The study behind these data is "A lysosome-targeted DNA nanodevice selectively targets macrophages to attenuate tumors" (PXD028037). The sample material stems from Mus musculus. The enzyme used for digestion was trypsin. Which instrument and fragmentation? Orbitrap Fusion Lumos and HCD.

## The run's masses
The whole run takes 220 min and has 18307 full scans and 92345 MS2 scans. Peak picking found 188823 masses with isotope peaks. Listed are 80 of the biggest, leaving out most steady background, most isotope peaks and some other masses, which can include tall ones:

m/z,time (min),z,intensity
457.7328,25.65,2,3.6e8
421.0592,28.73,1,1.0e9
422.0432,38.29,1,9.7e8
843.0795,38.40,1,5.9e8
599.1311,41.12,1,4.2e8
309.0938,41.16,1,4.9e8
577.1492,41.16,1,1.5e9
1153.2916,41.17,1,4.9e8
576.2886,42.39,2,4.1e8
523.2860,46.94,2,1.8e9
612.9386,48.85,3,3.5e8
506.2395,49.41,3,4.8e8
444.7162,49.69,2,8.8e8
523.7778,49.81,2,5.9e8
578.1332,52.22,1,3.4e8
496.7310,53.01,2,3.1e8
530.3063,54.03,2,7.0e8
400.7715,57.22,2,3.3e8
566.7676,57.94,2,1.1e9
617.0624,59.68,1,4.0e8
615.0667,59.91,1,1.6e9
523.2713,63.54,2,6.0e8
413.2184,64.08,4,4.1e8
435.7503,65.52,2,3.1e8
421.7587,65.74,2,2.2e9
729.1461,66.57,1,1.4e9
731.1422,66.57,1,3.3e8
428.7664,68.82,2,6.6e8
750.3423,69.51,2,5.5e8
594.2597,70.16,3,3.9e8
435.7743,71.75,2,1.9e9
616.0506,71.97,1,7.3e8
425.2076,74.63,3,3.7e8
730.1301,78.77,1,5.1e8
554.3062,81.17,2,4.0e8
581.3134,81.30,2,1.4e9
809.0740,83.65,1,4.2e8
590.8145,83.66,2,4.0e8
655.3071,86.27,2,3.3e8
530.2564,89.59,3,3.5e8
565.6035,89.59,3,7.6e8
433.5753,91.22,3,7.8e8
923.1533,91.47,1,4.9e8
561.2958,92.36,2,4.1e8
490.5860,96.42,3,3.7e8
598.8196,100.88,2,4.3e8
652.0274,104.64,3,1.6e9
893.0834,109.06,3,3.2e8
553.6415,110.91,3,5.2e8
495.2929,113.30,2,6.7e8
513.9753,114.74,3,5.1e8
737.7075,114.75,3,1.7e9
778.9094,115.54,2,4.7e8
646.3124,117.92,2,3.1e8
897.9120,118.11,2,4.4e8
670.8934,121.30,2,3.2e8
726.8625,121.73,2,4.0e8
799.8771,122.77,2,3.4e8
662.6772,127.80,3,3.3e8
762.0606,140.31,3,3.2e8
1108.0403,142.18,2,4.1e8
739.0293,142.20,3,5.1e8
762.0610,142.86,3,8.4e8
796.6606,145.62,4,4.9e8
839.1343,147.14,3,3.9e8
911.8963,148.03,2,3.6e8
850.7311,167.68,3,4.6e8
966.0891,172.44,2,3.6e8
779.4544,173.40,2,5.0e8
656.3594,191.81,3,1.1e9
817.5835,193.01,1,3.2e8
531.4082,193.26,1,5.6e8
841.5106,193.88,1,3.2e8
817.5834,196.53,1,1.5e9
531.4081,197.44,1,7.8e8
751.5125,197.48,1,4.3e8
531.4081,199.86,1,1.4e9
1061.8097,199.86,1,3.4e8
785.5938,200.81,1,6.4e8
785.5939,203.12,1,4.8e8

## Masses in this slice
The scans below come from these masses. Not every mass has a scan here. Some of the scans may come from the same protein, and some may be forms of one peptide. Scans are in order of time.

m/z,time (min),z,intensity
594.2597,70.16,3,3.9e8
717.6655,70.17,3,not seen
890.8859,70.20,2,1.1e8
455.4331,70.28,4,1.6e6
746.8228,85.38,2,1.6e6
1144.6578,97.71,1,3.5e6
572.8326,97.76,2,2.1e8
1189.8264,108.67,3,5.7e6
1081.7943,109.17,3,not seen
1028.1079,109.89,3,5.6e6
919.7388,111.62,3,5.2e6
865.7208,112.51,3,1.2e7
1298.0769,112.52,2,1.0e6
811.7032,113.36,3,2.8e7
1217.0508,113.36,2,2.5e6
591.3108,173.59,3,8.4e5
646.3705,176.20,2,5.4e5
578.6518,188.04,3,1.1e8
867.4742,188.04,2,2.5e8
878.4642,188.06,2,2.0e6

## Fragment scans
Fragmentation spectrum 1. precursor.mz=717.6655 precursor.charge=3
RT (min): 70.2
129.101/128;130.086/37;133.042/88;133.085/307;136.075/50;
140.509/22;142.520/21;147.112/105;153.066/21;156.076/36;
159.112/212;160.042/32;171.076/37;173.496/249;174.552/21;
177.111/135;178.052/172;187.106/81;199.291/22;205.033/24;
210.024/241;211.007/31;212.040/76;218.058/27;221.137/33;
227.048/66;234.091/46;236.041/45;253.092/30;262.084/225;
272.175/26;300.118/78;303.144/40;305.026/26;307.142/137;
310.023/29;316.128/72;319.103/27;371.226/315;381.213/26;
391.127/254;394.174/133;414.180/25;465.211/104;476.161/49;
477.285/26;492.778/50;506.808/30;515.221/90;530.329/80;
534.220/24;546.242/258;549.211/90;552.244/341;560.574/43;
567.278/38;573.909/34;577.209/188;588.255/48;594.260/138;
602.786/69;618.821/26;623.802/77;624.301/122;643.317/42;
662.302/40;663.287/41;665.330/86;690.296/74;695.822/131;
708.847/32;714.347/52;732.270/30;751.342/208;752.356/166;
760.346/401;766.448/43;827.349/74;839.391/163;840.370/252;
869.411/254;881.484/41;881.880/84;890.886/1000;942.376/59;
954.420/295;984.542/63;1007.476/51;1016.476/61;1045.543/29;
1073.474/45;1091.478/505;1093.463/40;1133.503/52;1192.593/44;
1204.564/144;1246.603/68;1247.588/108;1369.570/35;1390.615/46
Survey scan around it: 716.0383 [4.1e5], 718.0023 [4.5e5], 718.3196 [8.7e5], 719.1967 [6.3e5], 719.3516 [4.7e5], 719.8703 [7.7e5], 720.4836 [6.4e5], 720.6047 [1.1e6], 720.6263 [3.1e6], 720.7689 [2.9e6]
Peptide: LEKTC[Carbamidomethyl]EWIHDSSLSASC[Carbamidomethyl]K
Probability: 99%
Other contenders: n/a
From: Prosaposin (Psap, Q61207)
Matched peaks: 147.112: y(1), 307.142: y(2), 394.174: y(3), 465.211: y(4), 552.244: y(5), 665.330: y(6), 752.356: y(7), 839.391: y(8), 954.420: y(9), 1091.478: y(10), 546.242: y(10)++, 1204.564: y(11), 602.786: y(11)++, 695.822: y(12)++, 760.346: y(13)++, 840.370: y(14)++, 890.886: y(15)++, 371.226: b(3), 129.101: y(1)-H2O, 130.086: y(1)-NH3, 1073.474: y(10)-H2O, 594.260: y(11)-NH3++, 751.342: y(13)-H2O++, 881.880: y(15)-H2O++, 177.111: b(3)-H2O++, 234.091: internal TC[Carbamidomethyl]-CO, 253.092: internal HD, 262.084: internal TC[Carbamidomethyl], 316.128: internal EW, 391.127: internal TC[Carbamidomethyl]E, 476.161: internal C[Carbamidomethyl]EW, 577.209: internal TC[Carbamidomethyl]EW, 133.042: imm. C(cam)

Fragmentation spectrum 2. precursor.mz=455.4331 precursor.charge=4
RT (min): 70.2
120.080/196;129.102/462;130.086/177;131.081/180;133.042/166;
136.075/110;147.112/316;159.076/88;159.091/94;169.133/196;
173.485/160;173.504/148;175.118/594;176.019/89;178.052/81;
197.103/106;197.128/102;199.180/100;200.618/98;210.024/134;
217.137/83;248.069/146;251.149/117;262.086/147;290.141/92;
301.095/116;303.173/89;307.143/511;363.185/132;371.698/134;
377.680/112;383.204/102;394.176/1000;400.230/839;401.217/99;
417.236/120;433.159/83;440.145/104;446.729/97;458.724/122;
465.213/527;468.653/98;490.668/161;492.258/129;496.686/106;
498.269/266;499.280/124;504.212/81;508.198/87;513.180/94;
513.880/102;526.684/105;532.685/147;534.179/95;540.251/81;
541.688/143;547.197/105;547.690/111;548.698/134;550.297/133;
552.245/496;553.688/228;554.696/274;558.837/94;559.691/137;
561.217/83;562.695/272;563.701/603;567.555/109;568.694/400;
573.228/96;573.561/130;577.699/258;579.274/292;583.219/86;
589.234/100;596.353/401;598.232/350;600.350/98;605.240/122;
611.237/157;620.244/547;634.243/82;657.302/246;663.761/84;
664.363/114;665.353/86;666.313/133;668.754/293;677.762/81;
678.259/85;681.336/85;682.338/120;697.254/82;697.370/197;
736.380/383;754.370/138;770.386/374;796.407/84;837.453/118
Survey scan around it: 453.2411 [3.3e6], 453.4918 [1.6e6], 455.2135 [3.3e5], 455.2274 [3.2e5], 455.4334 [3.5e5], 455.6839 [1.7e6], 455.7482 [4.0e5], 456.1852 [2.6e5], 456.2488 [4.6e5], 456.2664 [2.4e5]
Relative to scan 1, this peptide measures about 332.27 Da lighter. The peaks in common include that scan's y(1), y(2), y(3), y(4) and y(5).
Peptide: TC[Carbamidomethyl]EWIHDSSLSASC[Carbamidomethyl]K, carrying a calcium ion in place of two protons (+37.947 Da) at an undetermined site
Probability: 90%
Other contenders: n/a
From: Prosaposin (Psap, Q61207)
Matched peaks: 147.112: y(1), 307.143: y(2), 394.176: y(3), 465.213: y(4), 552.245: y(5), 496.686: y(9)++, 573.228: y(14)+++, 262.086: b(2), 490.668: b(7)++, 534.179: b(8)++, 577.699: b(9)++, 634.243: b(10)++, 677.762: b(11)++, 129.102: y(1)-H2O, 130.086: y(1)-NH3, 568.694: b(9)-H2O++, 668.754: b(11)-H2O++, 133.042: imm. C(cam), 159.091: imm. W, 573.561: y(14)+++ isotope, 678.259: b(11)++ isotope

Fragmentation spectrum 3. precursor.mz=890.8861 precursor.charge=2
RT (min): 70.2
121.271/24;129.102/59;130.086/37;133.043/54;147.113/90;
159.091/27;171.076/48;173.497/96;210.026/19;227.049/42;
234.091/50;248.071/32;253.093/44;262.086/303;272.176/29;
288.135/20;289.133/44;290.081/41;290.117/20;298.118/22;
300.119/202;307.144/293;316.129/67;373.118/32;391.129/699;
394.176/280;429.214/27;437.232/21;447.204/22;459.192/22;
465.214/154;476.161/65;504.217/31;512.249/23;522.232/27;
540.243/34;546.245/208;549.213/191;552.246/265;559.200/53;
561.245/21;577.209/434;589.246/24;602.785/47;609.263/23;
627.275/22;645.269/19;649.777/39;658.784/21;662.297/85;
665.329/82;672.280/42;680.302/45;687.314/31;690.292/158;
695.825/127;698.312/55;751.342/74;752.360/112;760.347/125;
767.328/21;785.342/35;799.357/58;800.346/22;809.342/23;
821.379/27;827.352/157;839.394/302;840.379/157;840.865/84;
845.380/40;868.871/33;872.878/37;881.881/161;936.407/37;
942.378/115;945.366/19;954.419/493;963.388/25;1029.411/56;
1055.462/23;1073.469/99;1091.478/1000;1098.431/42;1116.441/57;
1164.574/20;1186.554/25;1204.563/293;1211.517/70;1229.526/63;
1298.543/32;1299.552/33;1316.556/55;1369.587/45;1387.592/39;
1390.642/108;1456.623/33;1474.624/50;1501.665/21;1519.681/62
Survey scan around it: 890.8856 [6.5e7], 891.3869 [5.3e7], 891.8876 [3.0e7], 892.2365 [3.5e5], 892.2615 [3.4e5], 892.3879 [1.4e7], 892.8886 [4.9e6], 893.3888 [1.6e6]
Relative to scan 2, this peptide measures about 37.95 Da lighter. Recurring here: that scan's b(2), y(1), y(2), y(3), y(4) and y(5). Moved by the same mass, divided by the ion's charge: that scan's b(11)++ to 658.784.
Peptide: TC[Carbamidomethyl]EWIHDSSLSASC[Carbamidomethyl]K
Probability: 99%
Other contenders: n/a
From: Prosaposin (Psap, Q61207)
Matched peaks: 147.113: y(1), 307.144: y(2), 394.176: y(3), 465.214: y(4), 552.246: y(5), 665.329: y(6), 752.360: y(7), 839.394: y(8), 954.419: y(9), 1091.478: y(10), 546.245: y(10)++, 1204.563: y(11), 602.785: y(11)++, 1390.642: y(12), 695.825: y(12)++, 1519.681: y(13), 760.347: y(13)++, 262.086: b(2), 391.129: b(3), 577.209: b(4), 690.292: b(5), 827.352: b(6), 942.378: b(7), 1029.411: b(8), 1116.441: b(9), 1229.526: b(10), 1316.556: b(11), 658.784: b(11)++, 1387.592: b(12), 1474.624: b(13), 129.102: y(1)-H2O, 130.086: y(1)-NH3, 289.133: y(2)-H2O, 290.117: y(2)-NH3, 447.204: y(4)-H2O, 821.379: y(8)-H2O, 936.407: y(9)-H2O, 1073.469: y(10)-H2O, 1186.554: y(11)-H2O, 687.314: y(12)-NH3++, 1501.665: y(13)-H2O, 751.342: y(13)-H2O++, 373.118: b(3)-H2O, 559.200: b(4)-H2O, 672.280: b(5)-H2O, 809.342: b(6)-H2O, 1098.431: b(9)-H2O, 1211.517: b(10)-H2O, 1298.543: b(11)-H2O, 649.777: b(11)-H2O++, 1369.587: b(12)-H2O, 1456.623: b(13)-H2O, 234.091: a(2), 549.213: a(4), 662.297: a(5), 799.357: a(6), 881.881: precursor-H2O++, 248.071: internal SC[Carbamidomethyl], 253.093: internal HD, 288.135: internal EW-CO, 290.081: internal C[Carbamidomethyl]E, 298.118: internal EW-H2O, 316.129: internal EW, 429.214: internal EWI, 437.232: internal WIH, 476.161: internal C[Carbamidomethyl]EW, 589.246: internal C[Carbamidomethyl]EWI, 133.043: imm. C(cam), 159.091: imm. W, 1299.552: b(11)-H2O isotope

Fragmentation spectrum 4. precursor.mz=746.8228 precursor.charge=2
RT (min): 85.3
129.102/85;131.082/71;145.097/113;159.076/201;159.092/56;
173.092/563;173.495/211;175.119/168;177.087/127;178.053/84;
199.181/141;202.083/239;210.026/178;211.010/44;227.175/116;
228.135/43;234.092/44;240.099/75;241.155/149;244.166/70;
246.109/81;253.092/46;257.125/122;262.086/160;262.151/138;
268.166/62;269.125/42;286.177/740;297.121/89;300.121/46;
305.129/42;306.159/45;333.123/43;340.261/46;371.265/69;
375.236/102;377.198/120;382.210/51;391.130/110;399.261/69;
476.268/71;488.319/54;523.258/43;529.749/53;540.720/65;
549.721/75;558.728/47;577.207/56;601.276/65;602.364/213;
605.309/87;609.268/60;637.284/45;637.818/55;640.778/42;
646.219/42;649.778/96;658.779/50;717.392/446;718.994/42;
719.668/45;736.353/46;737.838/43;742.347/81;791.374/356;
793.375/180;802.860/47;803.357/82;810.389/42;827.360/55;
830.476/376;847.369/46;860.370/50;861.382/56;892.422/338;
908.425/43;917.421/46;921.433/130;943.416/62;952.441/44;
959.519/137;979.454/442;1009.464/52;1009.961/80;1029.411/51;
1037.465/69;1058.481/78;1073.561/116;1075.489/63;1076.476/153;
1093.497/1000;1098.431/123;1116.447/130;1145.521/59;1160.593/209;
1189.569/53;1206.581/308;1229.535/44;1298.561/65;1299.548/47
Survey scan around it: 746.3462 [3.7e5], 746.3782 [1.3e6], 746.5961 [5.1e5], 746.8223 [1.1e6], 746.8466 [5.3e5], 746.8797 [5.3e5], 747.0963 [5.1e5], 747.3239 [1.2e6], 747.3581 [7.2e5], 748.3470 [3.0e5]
Against scan 3, the neutral mass is about 288.13 Da lighter. Shared peaks include scan 3's b(2), b(3), b(4), b(6), b(8), b(9), b(10) and b(11)++. Moved by the same mass: that scan's y(4) to 177.087 (y(2) here), y(6) to 377.198 (y(4) here), y(10) to 803.357 (y(8) here).
Peptide: TC[Carbamidomethyl]EWIHDSSLSAS
Probability: 90%
Other contenders: n/a
From: Prosaposin (Psap, Q61207)
Matched peaks: 177.087: y(2), 377.198: y(4), 803.357: y(8), 262.086: b(2), 391.130: b(3), 577.207: b(4), 827.360: b(6), 1029.411: b(8), 1116.447: b(9), 558.728: b(9)++, 1229.535: b(10), 658.779: b(11)++, 159.076: y(2)-H2O, 246.109: y(3)-H2O, 1098.431: b(9)-H2O, 549.721: b(9)-H2O++, 1298.561: b(11)-H2O, 649.778: b(11)-H2O++, 234.092: a(2), 159.092: imm. W

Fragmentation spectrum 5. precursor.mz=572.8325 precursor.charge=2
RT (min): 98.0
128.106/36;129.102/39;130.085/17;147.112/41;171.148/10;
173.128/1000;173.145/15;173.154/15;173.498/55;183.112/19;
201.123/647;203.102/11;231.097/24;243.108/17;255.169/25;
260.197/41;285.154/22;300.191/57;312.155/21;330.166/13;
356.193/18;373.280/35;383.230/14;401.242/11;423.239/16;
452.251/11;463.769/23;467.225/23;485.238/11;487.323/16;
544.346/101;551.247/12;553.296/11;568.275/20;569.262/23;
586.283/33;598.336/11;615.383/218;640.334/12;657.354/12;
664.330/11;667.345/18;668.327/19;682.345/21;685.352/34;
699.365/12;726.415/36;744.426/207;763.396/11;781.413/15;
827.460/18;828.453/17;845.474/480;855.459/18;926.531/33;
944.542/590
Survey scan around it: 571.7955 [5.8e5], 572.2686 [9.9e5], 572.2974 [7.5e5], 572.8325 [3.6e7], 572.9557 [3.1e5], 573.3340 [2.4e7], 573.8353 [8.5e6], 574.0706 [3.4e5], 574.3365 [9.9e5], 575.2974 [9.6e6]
Peptide: TVVTEAGNLLK
Probability: 99%
Other contenders: n/a
From: Prosaposin (Psap, Q61207)
Matched peaks: 147.112: y(1), 260.197: y(2), 373.280: y(3), 487.323: y(4), 544.346: y(5), 615.383: y(6), 744.426: y(7), 845.474: y(8), 423.239: y(8)++, 944.542: y(9), 201.123: b(2), 300.191: b(3), 401.242: b(4), 129.102: y(1)-H2O, 130.085: y(1)-NH3, 726.415: y(7)-H2O, 827.460: y(8)-H2O, 828.453: y(8)-NH3, 926.531: y(9)-H2O, 463.769: y(9)-H2O++, 183.112: b(2)-H2O, 383.230: b(4)-H2O, 640.334: b(7)-H2O, 173.128: a(2), 203.102: internal TE-CO, 231.097: internal TE, 243.108: internal AGN, 285.154: internal GNL, 312.155: internal VTE-H2O, 330.166: internal VTE, 356.193: internal AGNL

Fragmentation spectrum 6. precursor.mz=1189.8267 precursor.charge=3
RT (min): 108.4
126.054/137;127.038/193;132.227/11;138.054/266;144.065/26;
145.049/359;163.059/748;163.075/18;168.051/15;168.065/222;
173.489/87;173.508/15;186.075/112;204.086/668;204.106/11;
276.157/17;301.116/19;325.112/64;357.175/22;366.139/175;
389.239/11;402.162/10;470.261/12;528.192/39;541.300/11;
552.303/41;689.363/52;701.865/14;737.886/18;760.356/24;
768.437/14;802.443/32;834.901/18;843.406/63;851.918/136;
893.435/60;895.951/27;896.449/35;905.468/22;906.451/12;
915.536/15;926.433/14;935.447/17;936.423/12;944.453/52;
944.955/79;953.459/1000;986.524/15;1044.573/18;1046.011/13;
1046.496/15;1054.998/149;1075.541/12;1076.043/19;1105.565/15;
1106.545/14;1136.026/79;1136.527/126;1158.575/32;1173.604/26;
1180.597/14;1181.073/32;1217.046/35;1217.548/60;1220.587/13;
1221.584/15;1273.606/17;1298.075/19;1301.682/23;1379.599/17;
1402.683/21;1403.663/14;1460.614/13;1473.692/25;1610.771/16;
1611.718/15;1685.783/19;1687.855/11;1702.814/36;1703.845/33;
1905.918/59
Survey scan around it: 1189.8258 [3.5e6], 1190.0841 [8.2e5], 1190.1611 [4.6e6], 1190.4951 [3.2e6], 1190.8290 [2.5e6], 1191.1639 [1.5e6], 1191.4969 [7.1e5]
Peptide: DN[Glycan:HexNAc2Hex9]ATQEEILHYLEK
Probability: 90%
Other contenders: n/a
From: Prosaposin (Psap, Q61207)
Matched peaks: 276.157: y(2), 389.239: y(3), 552.303: y(4), 689.363: y(5), 802.443: y(6), 915.536: y(7), 1044.573: y(8), 1173.604: y(9), 1301.682: y(10), 701.865: y(11)++, 301.116: b(3), 402.162: b(4), 138.054: ox HexNAc fragment, 144.065: ox HexNAc fragment, 168.065: ox HexNAc-2H2O, 186.075: ox HexNAc-H2O, 204.086: ox HexNAc, 366.139: ox HexHexNAc, 528.192: ox Hex2HexNAc, 851.918: Y0++, 953.459: Y1++, 1054.998: Y2++, 1136.026: Y3++, 1217.046: Y4++, 1298.075: Y5++, 1702.814: Y0, 1905.918: Y1, 1136.527: Y3++ isotope, 1217.548: Y4++ isotope

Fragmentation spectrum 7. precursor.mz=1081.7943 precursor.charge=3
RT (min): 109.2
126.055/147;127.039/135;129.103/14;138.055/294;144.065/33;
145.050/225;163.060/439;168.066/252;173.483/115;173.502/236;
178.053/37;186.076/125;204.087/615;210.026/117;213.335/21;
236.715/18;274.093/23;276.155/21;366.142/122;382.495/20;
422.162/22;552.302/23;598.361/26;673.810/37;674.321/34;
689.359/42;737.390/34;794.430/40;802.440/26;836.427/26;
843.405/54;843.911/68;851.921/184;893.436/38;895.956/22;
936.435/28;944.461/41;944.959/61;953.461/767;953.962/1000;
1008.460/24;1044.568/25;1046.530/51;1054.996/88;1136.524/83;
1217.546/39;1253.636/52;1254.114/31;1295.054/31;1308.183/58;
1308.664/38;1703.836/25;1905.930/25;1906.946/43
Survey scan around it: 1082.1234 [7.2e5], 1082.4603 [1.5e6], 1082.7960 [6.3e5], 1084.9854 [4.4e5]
Peptide: DN[Glycan:HexNAc2Hex7]ATQEEILHYLEK
Probability: 90%
Other contenders: n/a
From: Prosaposin (Psap, Q61207)
Matched peaks: 276.155: y(2), 552.302: y(4), 689.359: y(5), 802.440: y(6), 1044.568: y(8), 737.390: y(12)++, 129.103: y(1)-H2O, 138.055: ox HexNAc fragment, 144.065: ox HexNAc fragment, 168.066: ox HexNAc-2H2O, 186.076: ox HexNAc-H2O, 204.087: ox HexNAc, 366.142: ox HexHexNAc, 851.921: Y0++, 953.461: Y1++, 1054.996: Y2++, 1905.930: Y1, 953.962: Y1++ isotope, 1906.946: Y1 isotope

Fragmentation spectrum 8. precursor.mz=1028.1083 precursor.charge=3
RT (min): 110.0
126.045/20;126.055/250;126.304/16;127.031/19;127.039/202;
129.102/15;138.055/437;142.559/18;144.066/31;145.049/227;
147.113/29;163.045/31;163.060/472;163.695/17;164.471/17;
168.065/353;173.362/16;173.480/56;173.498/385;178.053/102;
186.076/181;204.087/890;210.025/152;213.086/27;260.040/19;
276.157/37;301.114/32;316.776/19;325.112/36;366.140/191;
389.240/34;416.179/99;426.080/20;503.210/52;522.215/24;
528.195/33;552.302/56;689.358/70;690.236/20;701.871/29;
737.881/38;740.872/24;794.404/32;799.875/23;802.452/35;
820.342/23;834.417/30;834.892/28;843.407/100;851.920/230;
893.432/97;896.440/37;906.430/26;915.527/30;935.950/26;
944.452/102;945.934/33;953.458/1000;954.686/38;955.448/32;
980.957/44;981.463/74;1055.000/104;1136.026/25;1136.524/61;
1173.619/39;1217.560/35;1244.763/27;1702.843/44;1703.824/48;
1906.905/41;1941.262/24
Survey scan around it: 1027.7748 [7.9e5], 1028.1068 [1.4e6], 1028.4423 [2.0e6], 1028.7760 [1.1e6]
Peptide: DN[Glycan:HexNAc2Hex6]ATQEEILHYLEK isolated at M+1
Probability: 90%
Other contenders: n/a
From: Prosaposin (Psap, Q61207)
Matched peaks: 147.113: y(1), 276.157: y(2), 389.240: y(3), 552.302: y(4), 689.358: y(5), 802.452: y(6), 915.527: y(7), 1173.619: y(9), 701.871: y(11)++, 794.404: y(13)++, 301.114: b(3), 129.102: y(1)-H2O, 138.055: ox HexNAc fragment, 144.066: ox HexNAc fragment, 168.065: ox HexNAc-2H2O, 186.076: ox HexNAc-H2O, 204.087: ox HexNAc, 366.140: ox HexHexNAc, 528.195: ox Hex2HexNAc, 851.920: Y0++, 953.458: Y1++, 1055.000: Y2++, 1136.026: Y3++, 1702.843: Y0, 1136.524: Y3++ isotope

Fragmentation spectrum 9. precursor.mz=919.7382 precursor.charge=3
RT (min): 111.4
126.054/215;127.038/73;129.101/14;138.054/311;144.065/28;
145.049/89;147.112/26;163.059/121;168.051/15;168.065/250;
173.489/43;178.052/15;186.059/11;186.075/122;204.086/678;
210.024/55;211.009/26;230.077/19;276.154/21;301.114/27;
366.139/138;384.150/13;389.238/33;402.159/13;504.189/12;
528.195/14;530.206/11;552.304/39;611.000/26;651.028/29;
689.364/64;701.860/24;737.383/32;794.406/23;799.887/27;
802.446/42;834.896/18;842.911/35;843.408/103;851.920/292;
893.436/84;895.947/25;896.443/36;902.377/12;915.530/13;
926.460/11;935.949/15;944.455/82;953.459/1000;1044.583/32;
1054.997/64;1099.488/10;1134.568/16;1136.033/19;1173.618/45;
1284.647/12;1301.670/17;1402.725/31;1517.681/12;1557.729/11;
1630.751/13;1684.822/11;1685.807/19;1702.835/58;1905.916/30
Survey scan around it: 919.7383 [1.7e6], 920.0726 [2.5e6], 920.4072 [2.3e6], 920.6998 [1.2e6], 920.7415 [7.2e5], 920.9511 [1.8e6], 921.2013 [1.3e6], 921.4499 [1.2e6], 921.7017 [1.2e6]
Peptide: DN[Glycan:HexNAc2Hex4]ATQEEILHYLEK
Probability: 90%
Other contenders: n/a
From: Prosaposin (Psap, Q61207)
Matched peaks: 147.112: y(1), 276.154: y(2), 389.238: y(3), 552.304: y(4), 689.364: y(5), 802.446: y(6), 915.530: y(7), 1044.583: y(8), 1173.618: y(9), 1301.670: y(10), 1402.725: y(11), 701.860: y(11)++, 737.383: y(12)++, 794.406: y(13)++, 230.077: b(2), 301.114: b(3), 402.159: b(4), 129.101: y(1)-H2O, 1284.647: y(10)-NH3, 384.150: b(4)-H2O, 138.054: ox HexNAc fragment, 144.065: ox HexNAc fragment, 168.065: ox HexNAc-2H2O, 186.075: ox HexNAc-H2O, 204.086: ox HexNAc, 366.139: ox HexHexNAc, 528.195: ox Hex2HexNAc, 851.920: Y0++, 953.459: Y1++, 1054.997: Y2++, 1136.033: Y3++, 1702.835: Y0, 1905.916: Y1

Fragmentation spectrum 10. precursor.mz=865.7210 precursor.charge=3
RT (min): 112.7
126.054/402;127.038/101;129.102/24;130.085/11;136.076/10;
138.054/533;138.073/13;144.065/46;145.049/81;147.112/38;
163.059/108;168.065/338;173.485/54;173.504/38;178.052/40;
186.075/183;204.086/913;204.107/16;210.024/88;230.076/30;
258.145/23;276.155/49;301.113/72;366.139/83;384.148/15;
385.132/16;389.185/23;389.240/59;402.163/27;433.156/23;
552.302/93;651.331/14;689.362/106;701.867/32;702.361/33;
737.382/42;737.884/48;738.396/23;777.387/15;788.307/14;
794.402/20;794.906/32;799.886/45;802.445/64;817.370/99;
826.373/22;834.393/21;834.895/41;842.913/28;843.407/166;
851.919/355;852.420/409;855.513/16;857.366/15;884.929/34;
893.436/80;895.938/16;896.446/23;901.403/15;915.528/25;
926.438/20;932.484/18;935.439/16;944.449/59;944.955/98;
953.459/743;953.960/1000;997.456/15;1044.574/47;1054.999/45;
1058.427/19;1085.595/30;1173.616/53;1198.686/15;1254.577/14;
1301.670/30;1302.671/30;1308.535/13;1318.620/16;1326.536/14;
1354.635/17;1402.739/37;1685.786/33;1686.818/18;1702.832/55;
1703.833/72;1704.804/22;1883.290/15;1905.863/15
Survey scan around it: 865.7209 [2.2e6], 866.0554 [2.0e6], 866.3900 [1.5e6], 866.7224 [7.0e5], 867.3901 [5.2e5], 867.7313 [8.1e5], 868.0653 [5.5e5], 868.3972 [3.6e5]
Peptide: DN[Glycan:HexNAc2Hex3]ATQEEILHYLEK
Probability: 90%
Other contenders: n/a
From: Prosaposin (Psap, Q61207)
Matched peaks: 147.112: y(1), 276.155: y(2), 389.240: y(3), 552.302: y(4), 689.362: y(5), 802.445: y(6), 915.528: y(7), 1044.574: y(8), 1173.616: y(9), 1301.670: y(10), 651.331: y(10)++, 1402.739: y(11), 701.867: y(11)++, 737.382: y(12)++, 794.402: y(13)++, 230.076: b(2), 301.113: b(3), 402.163: b(4), 788.307: b(7), 901.403: b(8), 129.102: y(1)-H2O, 130.085: y(1)-NH3, 258.145: y(2)-H2O, 384.148: b(4)-H2O, 385.132: b(4)-NH3, 997.456: b(9)-NH3, 138.054: ox HexNAc fragment, 144.065: ox HexNAc fragment, 168.065: ox HexNAc-2H2O, 186.075: ox HexNAc-H2O, 204.086: ox HexNAc, 366.139: ox HexHexNAc, 851.919: Y0++, 953.459: Y1++, 1054.999: Y2++, 1702.832: Y0, 136.076: imm. Y, 737.884: y(12)++ isotope, 794.906: y(13)++ isotope, 852.420: Y0++ isotope, 953.960: Y1++ isotope, 1302.671: y(10) isotope, 1703.833: Y0 isotope

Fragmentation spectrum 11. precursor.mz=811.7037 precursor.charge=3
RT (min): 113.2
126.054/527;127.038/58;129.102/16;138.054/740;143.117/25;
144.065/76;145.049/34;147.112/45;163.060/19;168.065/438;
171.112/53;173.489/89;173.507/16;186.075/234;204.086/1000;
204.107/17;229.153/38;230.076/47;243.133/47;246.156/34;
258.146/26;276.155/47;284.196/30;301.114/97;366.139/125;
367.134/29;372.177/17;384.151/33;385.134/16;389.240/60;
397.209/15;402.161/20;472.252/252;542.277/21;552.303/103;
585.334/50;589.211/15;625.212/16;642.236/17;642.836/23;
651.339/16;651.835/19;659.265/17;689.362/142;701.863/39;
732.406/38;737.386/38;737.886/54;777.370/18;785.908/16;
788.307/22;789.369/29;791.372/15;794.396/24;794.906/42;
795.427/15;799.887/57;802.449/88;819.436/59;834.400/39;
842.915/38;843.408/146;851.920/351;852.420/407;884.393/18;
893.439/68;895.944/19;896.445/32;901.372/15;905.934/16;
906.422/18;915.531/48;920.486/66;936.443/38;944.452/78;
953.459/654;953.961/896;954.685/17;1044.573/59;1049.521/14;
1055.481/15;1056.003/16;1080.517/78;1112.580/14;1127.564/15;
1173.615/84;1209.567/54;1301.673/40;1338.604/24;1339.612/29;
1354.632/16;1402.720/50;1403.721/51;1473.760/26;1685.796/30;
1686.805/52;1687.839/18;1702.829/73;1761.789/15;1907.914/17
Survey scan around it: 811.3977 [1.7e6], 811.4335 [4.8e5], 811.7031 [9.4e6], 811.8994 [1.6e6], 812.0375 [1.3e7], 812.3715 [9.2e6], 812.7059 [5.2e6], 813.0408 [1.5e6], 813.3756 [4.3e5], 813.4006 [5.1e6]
Peptide: DN[Glycan:HexNAc2Hex2]ATQEEILHYLEK
Probability: 90%
Other contenders: n/a
From: Prosaposin (Psap, Q61207)
Matched peaks: 147.112: y(1), 276.155: y(2), 389.240: y(3), 552.303: y(4), 689.362: y(5), 802.449: y(6), 915.531: y(7), 1044.573: y(8), 1173.615: y(9), 1301.673: y(10), 651.339: y(10)++, 1402.720: y(11), 701.863: y(11)++, 1473.760: y(12), 737.386: y(12)++, 794.396: y(13)++, 230.076: b(2), 301.114: b(3), 402.161: b(4), 659.265: b(6), 788.307: b(7), 129.102: y(1)-H2O, 258.146: y(2)-H2O, 384.151: b(4)-H2O, 385.134: b(4)-NH3, 642.236: b(6)-NH3, 138.054: ox HexNAc fragment, 144.065: ox HexNAc fragment, 168.065: ox HexNAc-2H2O, 186.075: ox HexNAc-H2O, 204.086: ox HexNAc, 366.139: ox HexHexNAc, 851.920: Y0++, 953.459: Y1++, 1702.829: Y0, 243.133: internal EI, 372.177: internal EEI, 651.835: y(10)++ isotope, 737.886: y(12)++ isotope, 852.420: Y0++ isotope, 953.961: Y1++ isotope, 1403.721: y(11) isotope

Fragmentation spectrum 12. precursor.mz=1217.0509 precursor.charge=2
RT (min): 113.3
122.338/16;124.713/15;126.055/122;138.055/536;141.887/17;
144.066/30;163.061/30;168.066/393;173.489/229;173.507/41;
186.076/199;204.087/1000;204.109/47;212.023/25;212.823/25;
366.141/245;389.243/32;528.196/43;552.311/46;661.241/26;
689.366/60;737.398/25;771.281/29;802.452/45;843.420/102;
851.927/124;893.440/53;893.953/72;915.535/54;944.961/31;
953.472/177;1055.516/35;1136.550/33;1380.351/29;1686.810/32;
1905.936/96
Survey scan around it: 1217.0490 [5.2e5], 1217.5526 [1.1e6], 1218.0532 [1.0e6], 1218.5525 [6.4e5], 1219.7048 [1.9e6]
Peptide: DN[Glycan:HexNAc2Hex2]ATQEEILHYLEK
Probability: 90%
Other contenders: n/a
From: Prosaposin (Psap, Q61207)
Matched peaks: 389.243: y(3), 552.311: y(4), 689.366: y(5), 802.452: y(6), 915.535: y(7), 771.281: b(7)-NH3, 138.055: ox HexNAc fragment, 144.066: ox HexNAc fragment, 168.066: ox HexNAc-2H2O, 186.076: ox HexNAc-H2O, 204.087: ox HexNAc, 366.141: ox HexHexNAc, 528.196: ox Hex2HexNAc, 851.927: Y0++, 953.472: Y1++, 1905.936: Y1

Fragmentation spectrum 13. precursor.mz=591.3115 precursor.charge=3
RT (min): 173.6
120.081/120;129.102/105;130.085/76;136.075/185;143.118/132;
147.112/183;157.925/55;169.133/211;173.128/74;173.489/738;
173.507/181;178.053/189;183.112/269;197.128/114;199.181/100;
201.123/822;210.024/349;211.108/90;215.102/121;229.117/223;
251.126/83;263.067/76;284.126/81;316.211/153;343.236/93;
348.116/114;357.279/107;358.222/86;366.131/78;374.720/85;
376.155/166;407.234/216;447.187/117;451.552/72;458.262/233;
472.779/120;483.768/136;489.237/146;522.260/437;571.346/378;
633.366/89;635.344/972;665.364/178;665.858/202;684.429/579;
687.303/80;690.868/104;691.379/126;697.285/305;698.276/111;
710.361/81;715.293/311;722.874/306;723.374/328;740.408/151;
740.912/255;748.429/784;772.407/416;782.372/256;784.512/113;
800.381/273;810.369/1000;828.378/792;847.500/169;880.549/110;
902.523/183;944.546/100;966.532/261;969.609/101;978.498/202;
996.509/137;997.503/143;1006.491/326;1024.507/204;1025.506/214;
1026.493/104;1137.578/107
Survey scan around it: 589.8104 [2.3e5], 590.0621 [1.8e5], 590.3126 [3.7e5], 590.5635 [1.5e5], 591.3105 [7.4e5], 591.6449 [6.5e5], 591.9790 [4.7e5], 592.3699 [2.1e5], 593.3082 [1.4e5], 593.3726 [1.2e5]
Peptide: EVVDSYLPVILDM[Oxidation]IK plus a sodium ion in place of a proton (+21.982 Da), site not determined
Probability: 90%
Other contenders: n/a
From: Prosaposin (Psap, Q61207)
Matched peaks: 147.112: y(1), 407.234: y(3), 522.260: y(4), 635.344: y(5), 748.429: y(6), 374.720: y(6)++, 847.500: y(7), 944.546: y(8), 472.779: y(8)++, 722.874: y(12)++, 772.407: y(13)++, 229.117: b(2), 715.293: b(6), 828.378: b(7), 1024.507: b(9), 1137.578: b(10), 129.102: y(1)-H2O, 130.085: y(1)-NH3, 343.236: y(3)-CH4SO, 458.262: y(4)-CH4SO, 571.346: y(5)-CH4SO, 684.429: y(6)-CH4SO, 880.549: y(8)-CH4SO, 740.408: y(13)-CH4SO++, 211.108: b(2)-H2O, 447.187: b(4)-H2O, 697.285: b(6)-H2O, 810.369: b(7)-H2O, 1006.491: b(9)-H2O, 201.123: a(2), 800.381: a(7), 996.509: a(9), 169.133: internal PV-CO, 197.128: internal PV, 376.155: internal LDM[Oxidation], 489.237: internal ILDM[Oxidation], 136.075: imm. Y, 723.374: y(12)++ isotope, 740.912: y(13)-CH4SO++ isotope, 1025.506: b(9) isotope

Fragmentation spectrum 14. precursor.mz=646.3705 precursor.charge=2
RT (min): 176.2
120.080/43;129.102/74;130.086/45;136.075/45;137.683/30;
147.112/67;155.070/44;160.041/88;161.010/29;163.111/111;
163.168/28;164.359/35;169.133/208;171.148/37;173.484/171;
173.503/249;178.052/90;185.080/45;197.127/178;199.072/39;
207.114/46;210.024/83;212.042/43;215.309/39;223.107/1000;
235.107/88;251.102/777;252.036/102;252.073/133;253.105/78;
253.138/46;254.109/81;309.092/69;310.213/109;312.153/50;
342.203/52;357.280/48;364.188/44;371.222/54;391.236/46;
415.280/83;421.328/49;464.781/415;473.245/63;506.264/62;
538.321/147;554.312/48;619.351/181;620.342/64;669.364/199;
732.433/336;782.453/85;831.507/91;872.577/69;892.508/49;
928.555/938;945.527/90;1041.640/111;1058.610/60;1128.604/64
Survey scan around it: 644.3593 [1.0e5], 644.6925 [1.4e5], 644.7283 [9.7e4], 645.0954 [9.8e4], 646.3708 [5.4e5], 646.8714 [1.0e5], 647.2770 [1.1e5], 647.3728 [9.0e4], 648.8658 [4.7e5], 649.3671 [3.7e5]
Peptide: SYLPVILDMIK
Probability: 99%
Other contenders: n/a
From: Prosaposin (Psap, Q61207)
Matched peaks: 147.112: y(1), 391.236: y(3), 506.264: y(4), 619.351: y(5), 732.433: y(6), 831.507: y(7), 928.555: y(8), 464.781: y(8)++, 1041.640: y(9), 251.102: b(2), 364.188: b(3), 129.102: y(1)-H2O, 130.086: y(1)-NH3, 223.107: a(2), 169.133: internal PV-CO, 197.127: internal PV, 310.213: internal LPV, 342.203: internal ILD, 473.245: internal ILDM, 538.321: internal PVILD, 669.364: internal PVILDM, 136.075: imm. Y

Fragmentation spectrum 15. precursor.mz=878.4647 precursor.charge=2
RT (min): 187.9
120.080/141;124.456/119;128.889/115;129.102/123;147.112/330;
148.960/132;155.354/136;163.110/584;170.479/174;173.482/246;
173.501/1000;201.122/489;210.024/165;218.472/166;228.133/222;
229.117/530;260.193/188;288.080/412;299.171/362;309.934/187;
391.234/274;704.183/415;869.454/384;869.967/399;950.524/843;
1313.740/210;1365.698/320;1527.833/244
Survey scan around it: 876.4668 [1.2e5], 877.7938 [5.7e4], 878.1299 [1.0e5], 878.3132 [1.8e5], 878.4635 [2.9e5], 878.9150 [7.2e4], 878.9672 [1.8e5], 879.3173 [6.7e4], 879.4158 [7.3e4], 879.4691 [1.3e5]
Peptide: EVVDSYLPVILDMIK and a sodium ion in place of a proton (+21.982 Da), position not fixed by the fragments
Probability: 40%
Other contenders: n/a
From: Prosaposin (Psap, Q61207), if the peptide is right
Matched peaks: 147.112: y(1), 260.193: y(2), 391.234: y(3), 950.524: y(8), 1313.740: y(11), 1527.833: y(13), 229.117: b(2), 1365.698: b(12), 129.102: y(1)-H2O, 201.122: a(2), 869.454: precursor-H2O++, 869.967: precursor-NH3++

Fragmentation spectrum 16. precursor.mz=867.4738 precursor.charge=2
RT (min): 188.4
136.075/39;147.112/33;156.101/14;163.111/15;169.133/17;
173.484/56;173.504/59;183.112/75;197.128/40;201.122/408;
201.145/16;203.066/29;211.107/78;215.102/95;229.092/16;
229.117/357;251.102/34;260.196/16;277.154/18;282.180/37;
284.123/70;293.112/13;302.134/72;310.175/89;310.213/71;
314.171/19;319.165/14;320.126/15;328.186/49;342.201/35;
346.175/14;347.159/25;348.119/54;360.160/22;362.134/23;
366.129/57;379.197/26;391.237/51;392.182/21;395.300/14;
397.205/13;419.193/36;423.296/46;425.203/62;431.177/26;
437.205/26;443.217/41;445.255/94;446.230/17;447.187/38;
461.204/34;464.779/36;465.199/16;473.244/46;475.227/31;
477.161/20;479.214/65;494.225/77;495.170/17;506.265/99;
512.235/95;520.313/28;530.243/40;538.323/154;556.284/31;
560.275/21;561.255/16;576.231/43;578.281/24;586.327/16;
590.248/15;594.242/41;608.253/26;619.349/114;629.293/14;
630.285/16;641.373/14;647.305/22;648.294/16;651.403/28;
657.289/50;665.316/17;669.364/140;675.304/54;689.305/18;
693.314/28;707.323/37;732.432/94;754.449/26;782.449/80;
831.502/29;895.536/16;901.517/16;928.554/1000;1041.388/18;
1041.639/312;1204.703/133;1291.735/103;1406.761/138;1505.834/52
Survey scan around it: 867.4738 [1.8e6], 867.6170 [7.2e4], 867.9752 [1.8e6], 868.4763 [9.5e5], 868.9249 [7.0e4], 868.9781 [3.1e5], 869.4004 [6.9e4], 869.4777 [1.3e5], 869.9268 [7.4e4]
Relative to scan 14, the neutral mass is about 442.21 Da heavier. Shared peaks include that scan's y(3), y(4), y(5), y(6), y(7), y(8), y(8)++ and y(9). Moved by the same mass: that scan's b(2) to 693.314 (b(6) here).
Peptide: EVVDSYLPVILDMIK
Probability: 99%
Other contenders: n/a
From: Prosaposin (Psap, Q61207)
Matched peaks: 147.112: y(1), 260.196: y(2), 391.237: y(3), 506.265: y(4), 619.349: y(5), 732.432: y(6), 831.502: y(7), 928.554: y(8), 464.779: y(8)++, 1041.639: y(9), 1204.703: y(10), 1291.735: y(11), 1406.761: y(12), 1505.834: y(13), 229.117: b(2), 328.186: b(3), 443.217: b(4), 530.243: b(5), 693.314: b(6), 211.107: b(2)-H2O, 310.175: b(3)-H2O, 425.203: b(4)-H2O, 512.235: b(5)-H2O, 675.304: b(6)-H2O, 201.122: a(2), 665.316: a(6), 169.133: internal PV-CO, 197.128: internal PV, 203.066: internal DS, 215.102: internal VD, 251.102: internal SY, 277.154: internal YL, 284.123: internal VDS-H2O, 302.134: internal VDS, 310.213: internal LPV, 314.171: internal VVD, 342.201: internal ILD, 348.119: internal DSY-H2O, 360.160: internal LDM, 366.129: internal DSY, 423.296: internal LPVI, 465.199: internal VDSY, 473.244: internal ILDM, 479.214: internal DSYL, 538.323: internal PVILD, 669.364: internal PVILDM, 136.075: imm. Y

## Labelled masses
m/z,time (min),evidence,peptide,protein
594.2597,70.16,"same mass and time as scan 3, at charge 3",TC[Carbamidomethyl]EWIHDSSLSASC[Carbamidomethyl]K,Psap
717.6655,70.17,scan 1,LEKTC[Carbamidomethyl]EWIHDSSLSASC[Carbamidomethyl]K,Psap
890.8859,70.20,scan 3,TC[Carbamidomethyl]EWIHDSSLSASC[Carbamidomethyl]K,Psap
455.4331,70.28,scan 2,"TC[Carbamidomethyl]EWIHDSSLSASC[Carbamidomethyl]K plus a calcium ion in place of two protons (+37.947 Da), site not determined",Psap
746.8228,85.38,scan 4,TC[Carbamidomethyl]EWIHDSSLSAS,Psap
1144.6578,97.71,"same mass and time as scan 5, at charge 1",TVVTEAGNLLK,Psap
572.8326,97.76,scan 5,TVVTEAGNLLK,Psap
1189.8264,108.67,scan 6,DN[Glycan:HexNAc2Hex9]ATQEEILHYLEK,Psap
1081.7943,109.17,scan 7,DN[Glycan:HexNAc2Hex7]ATQEEILHYLEK,Psap
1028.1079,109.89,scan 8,DN[Glycan:HexNAc2Hex6]ATQEEILHYLEK isolated at M+1,Psap
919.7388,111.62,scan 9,DN[Glycan:HexNAc2Hex4]ATQEEILHYLEK,Psap
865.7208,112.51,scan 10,DN[Glycan:HexNAc2Hex3]ATQEEILHYLEK,Psap
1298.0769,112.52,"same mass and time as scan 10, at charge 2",DN[Glycan:HexNAc2Hex3]ATQEEILHYLEK,Psap
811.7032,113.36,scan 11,DN[Glycan:HexNAc2Hex2]ATQEEILHYLEK,Psap
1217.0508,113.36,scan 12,DN[Glycan:HexNAc2Hex2]ATQEEILHYLEK,Psap
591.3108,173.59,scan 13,EVVDSYLPVILDM[Oxidation]IK with a sodium ion in place of a proton (+21.982 Da) (unlocalised),Psap
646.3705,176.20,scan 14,SYLPVILDMIK,Psap
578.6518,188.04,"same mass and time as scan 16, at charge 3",EVVDSYLPVILDMIK,Psap
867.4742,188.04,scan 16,EVVDSYLPVILDMIK,Psap
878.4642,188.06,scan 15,EVVDSYLPVILDMIK with a sodium ion in place of a proton (+21.982 Da) (unlocalised) (only a guess),"Psap, if the peptide is right"

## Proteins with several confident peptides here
- Scans 1, 2, 3, 4, 5, 6, 7, 8, 9, 10, 11, 12, 13, 14 and 16: 7 peptides of Prosaposin (Psap, Q61207). These scans cover residues 68-122 of its 557 residues. Scan 15 may belong here too.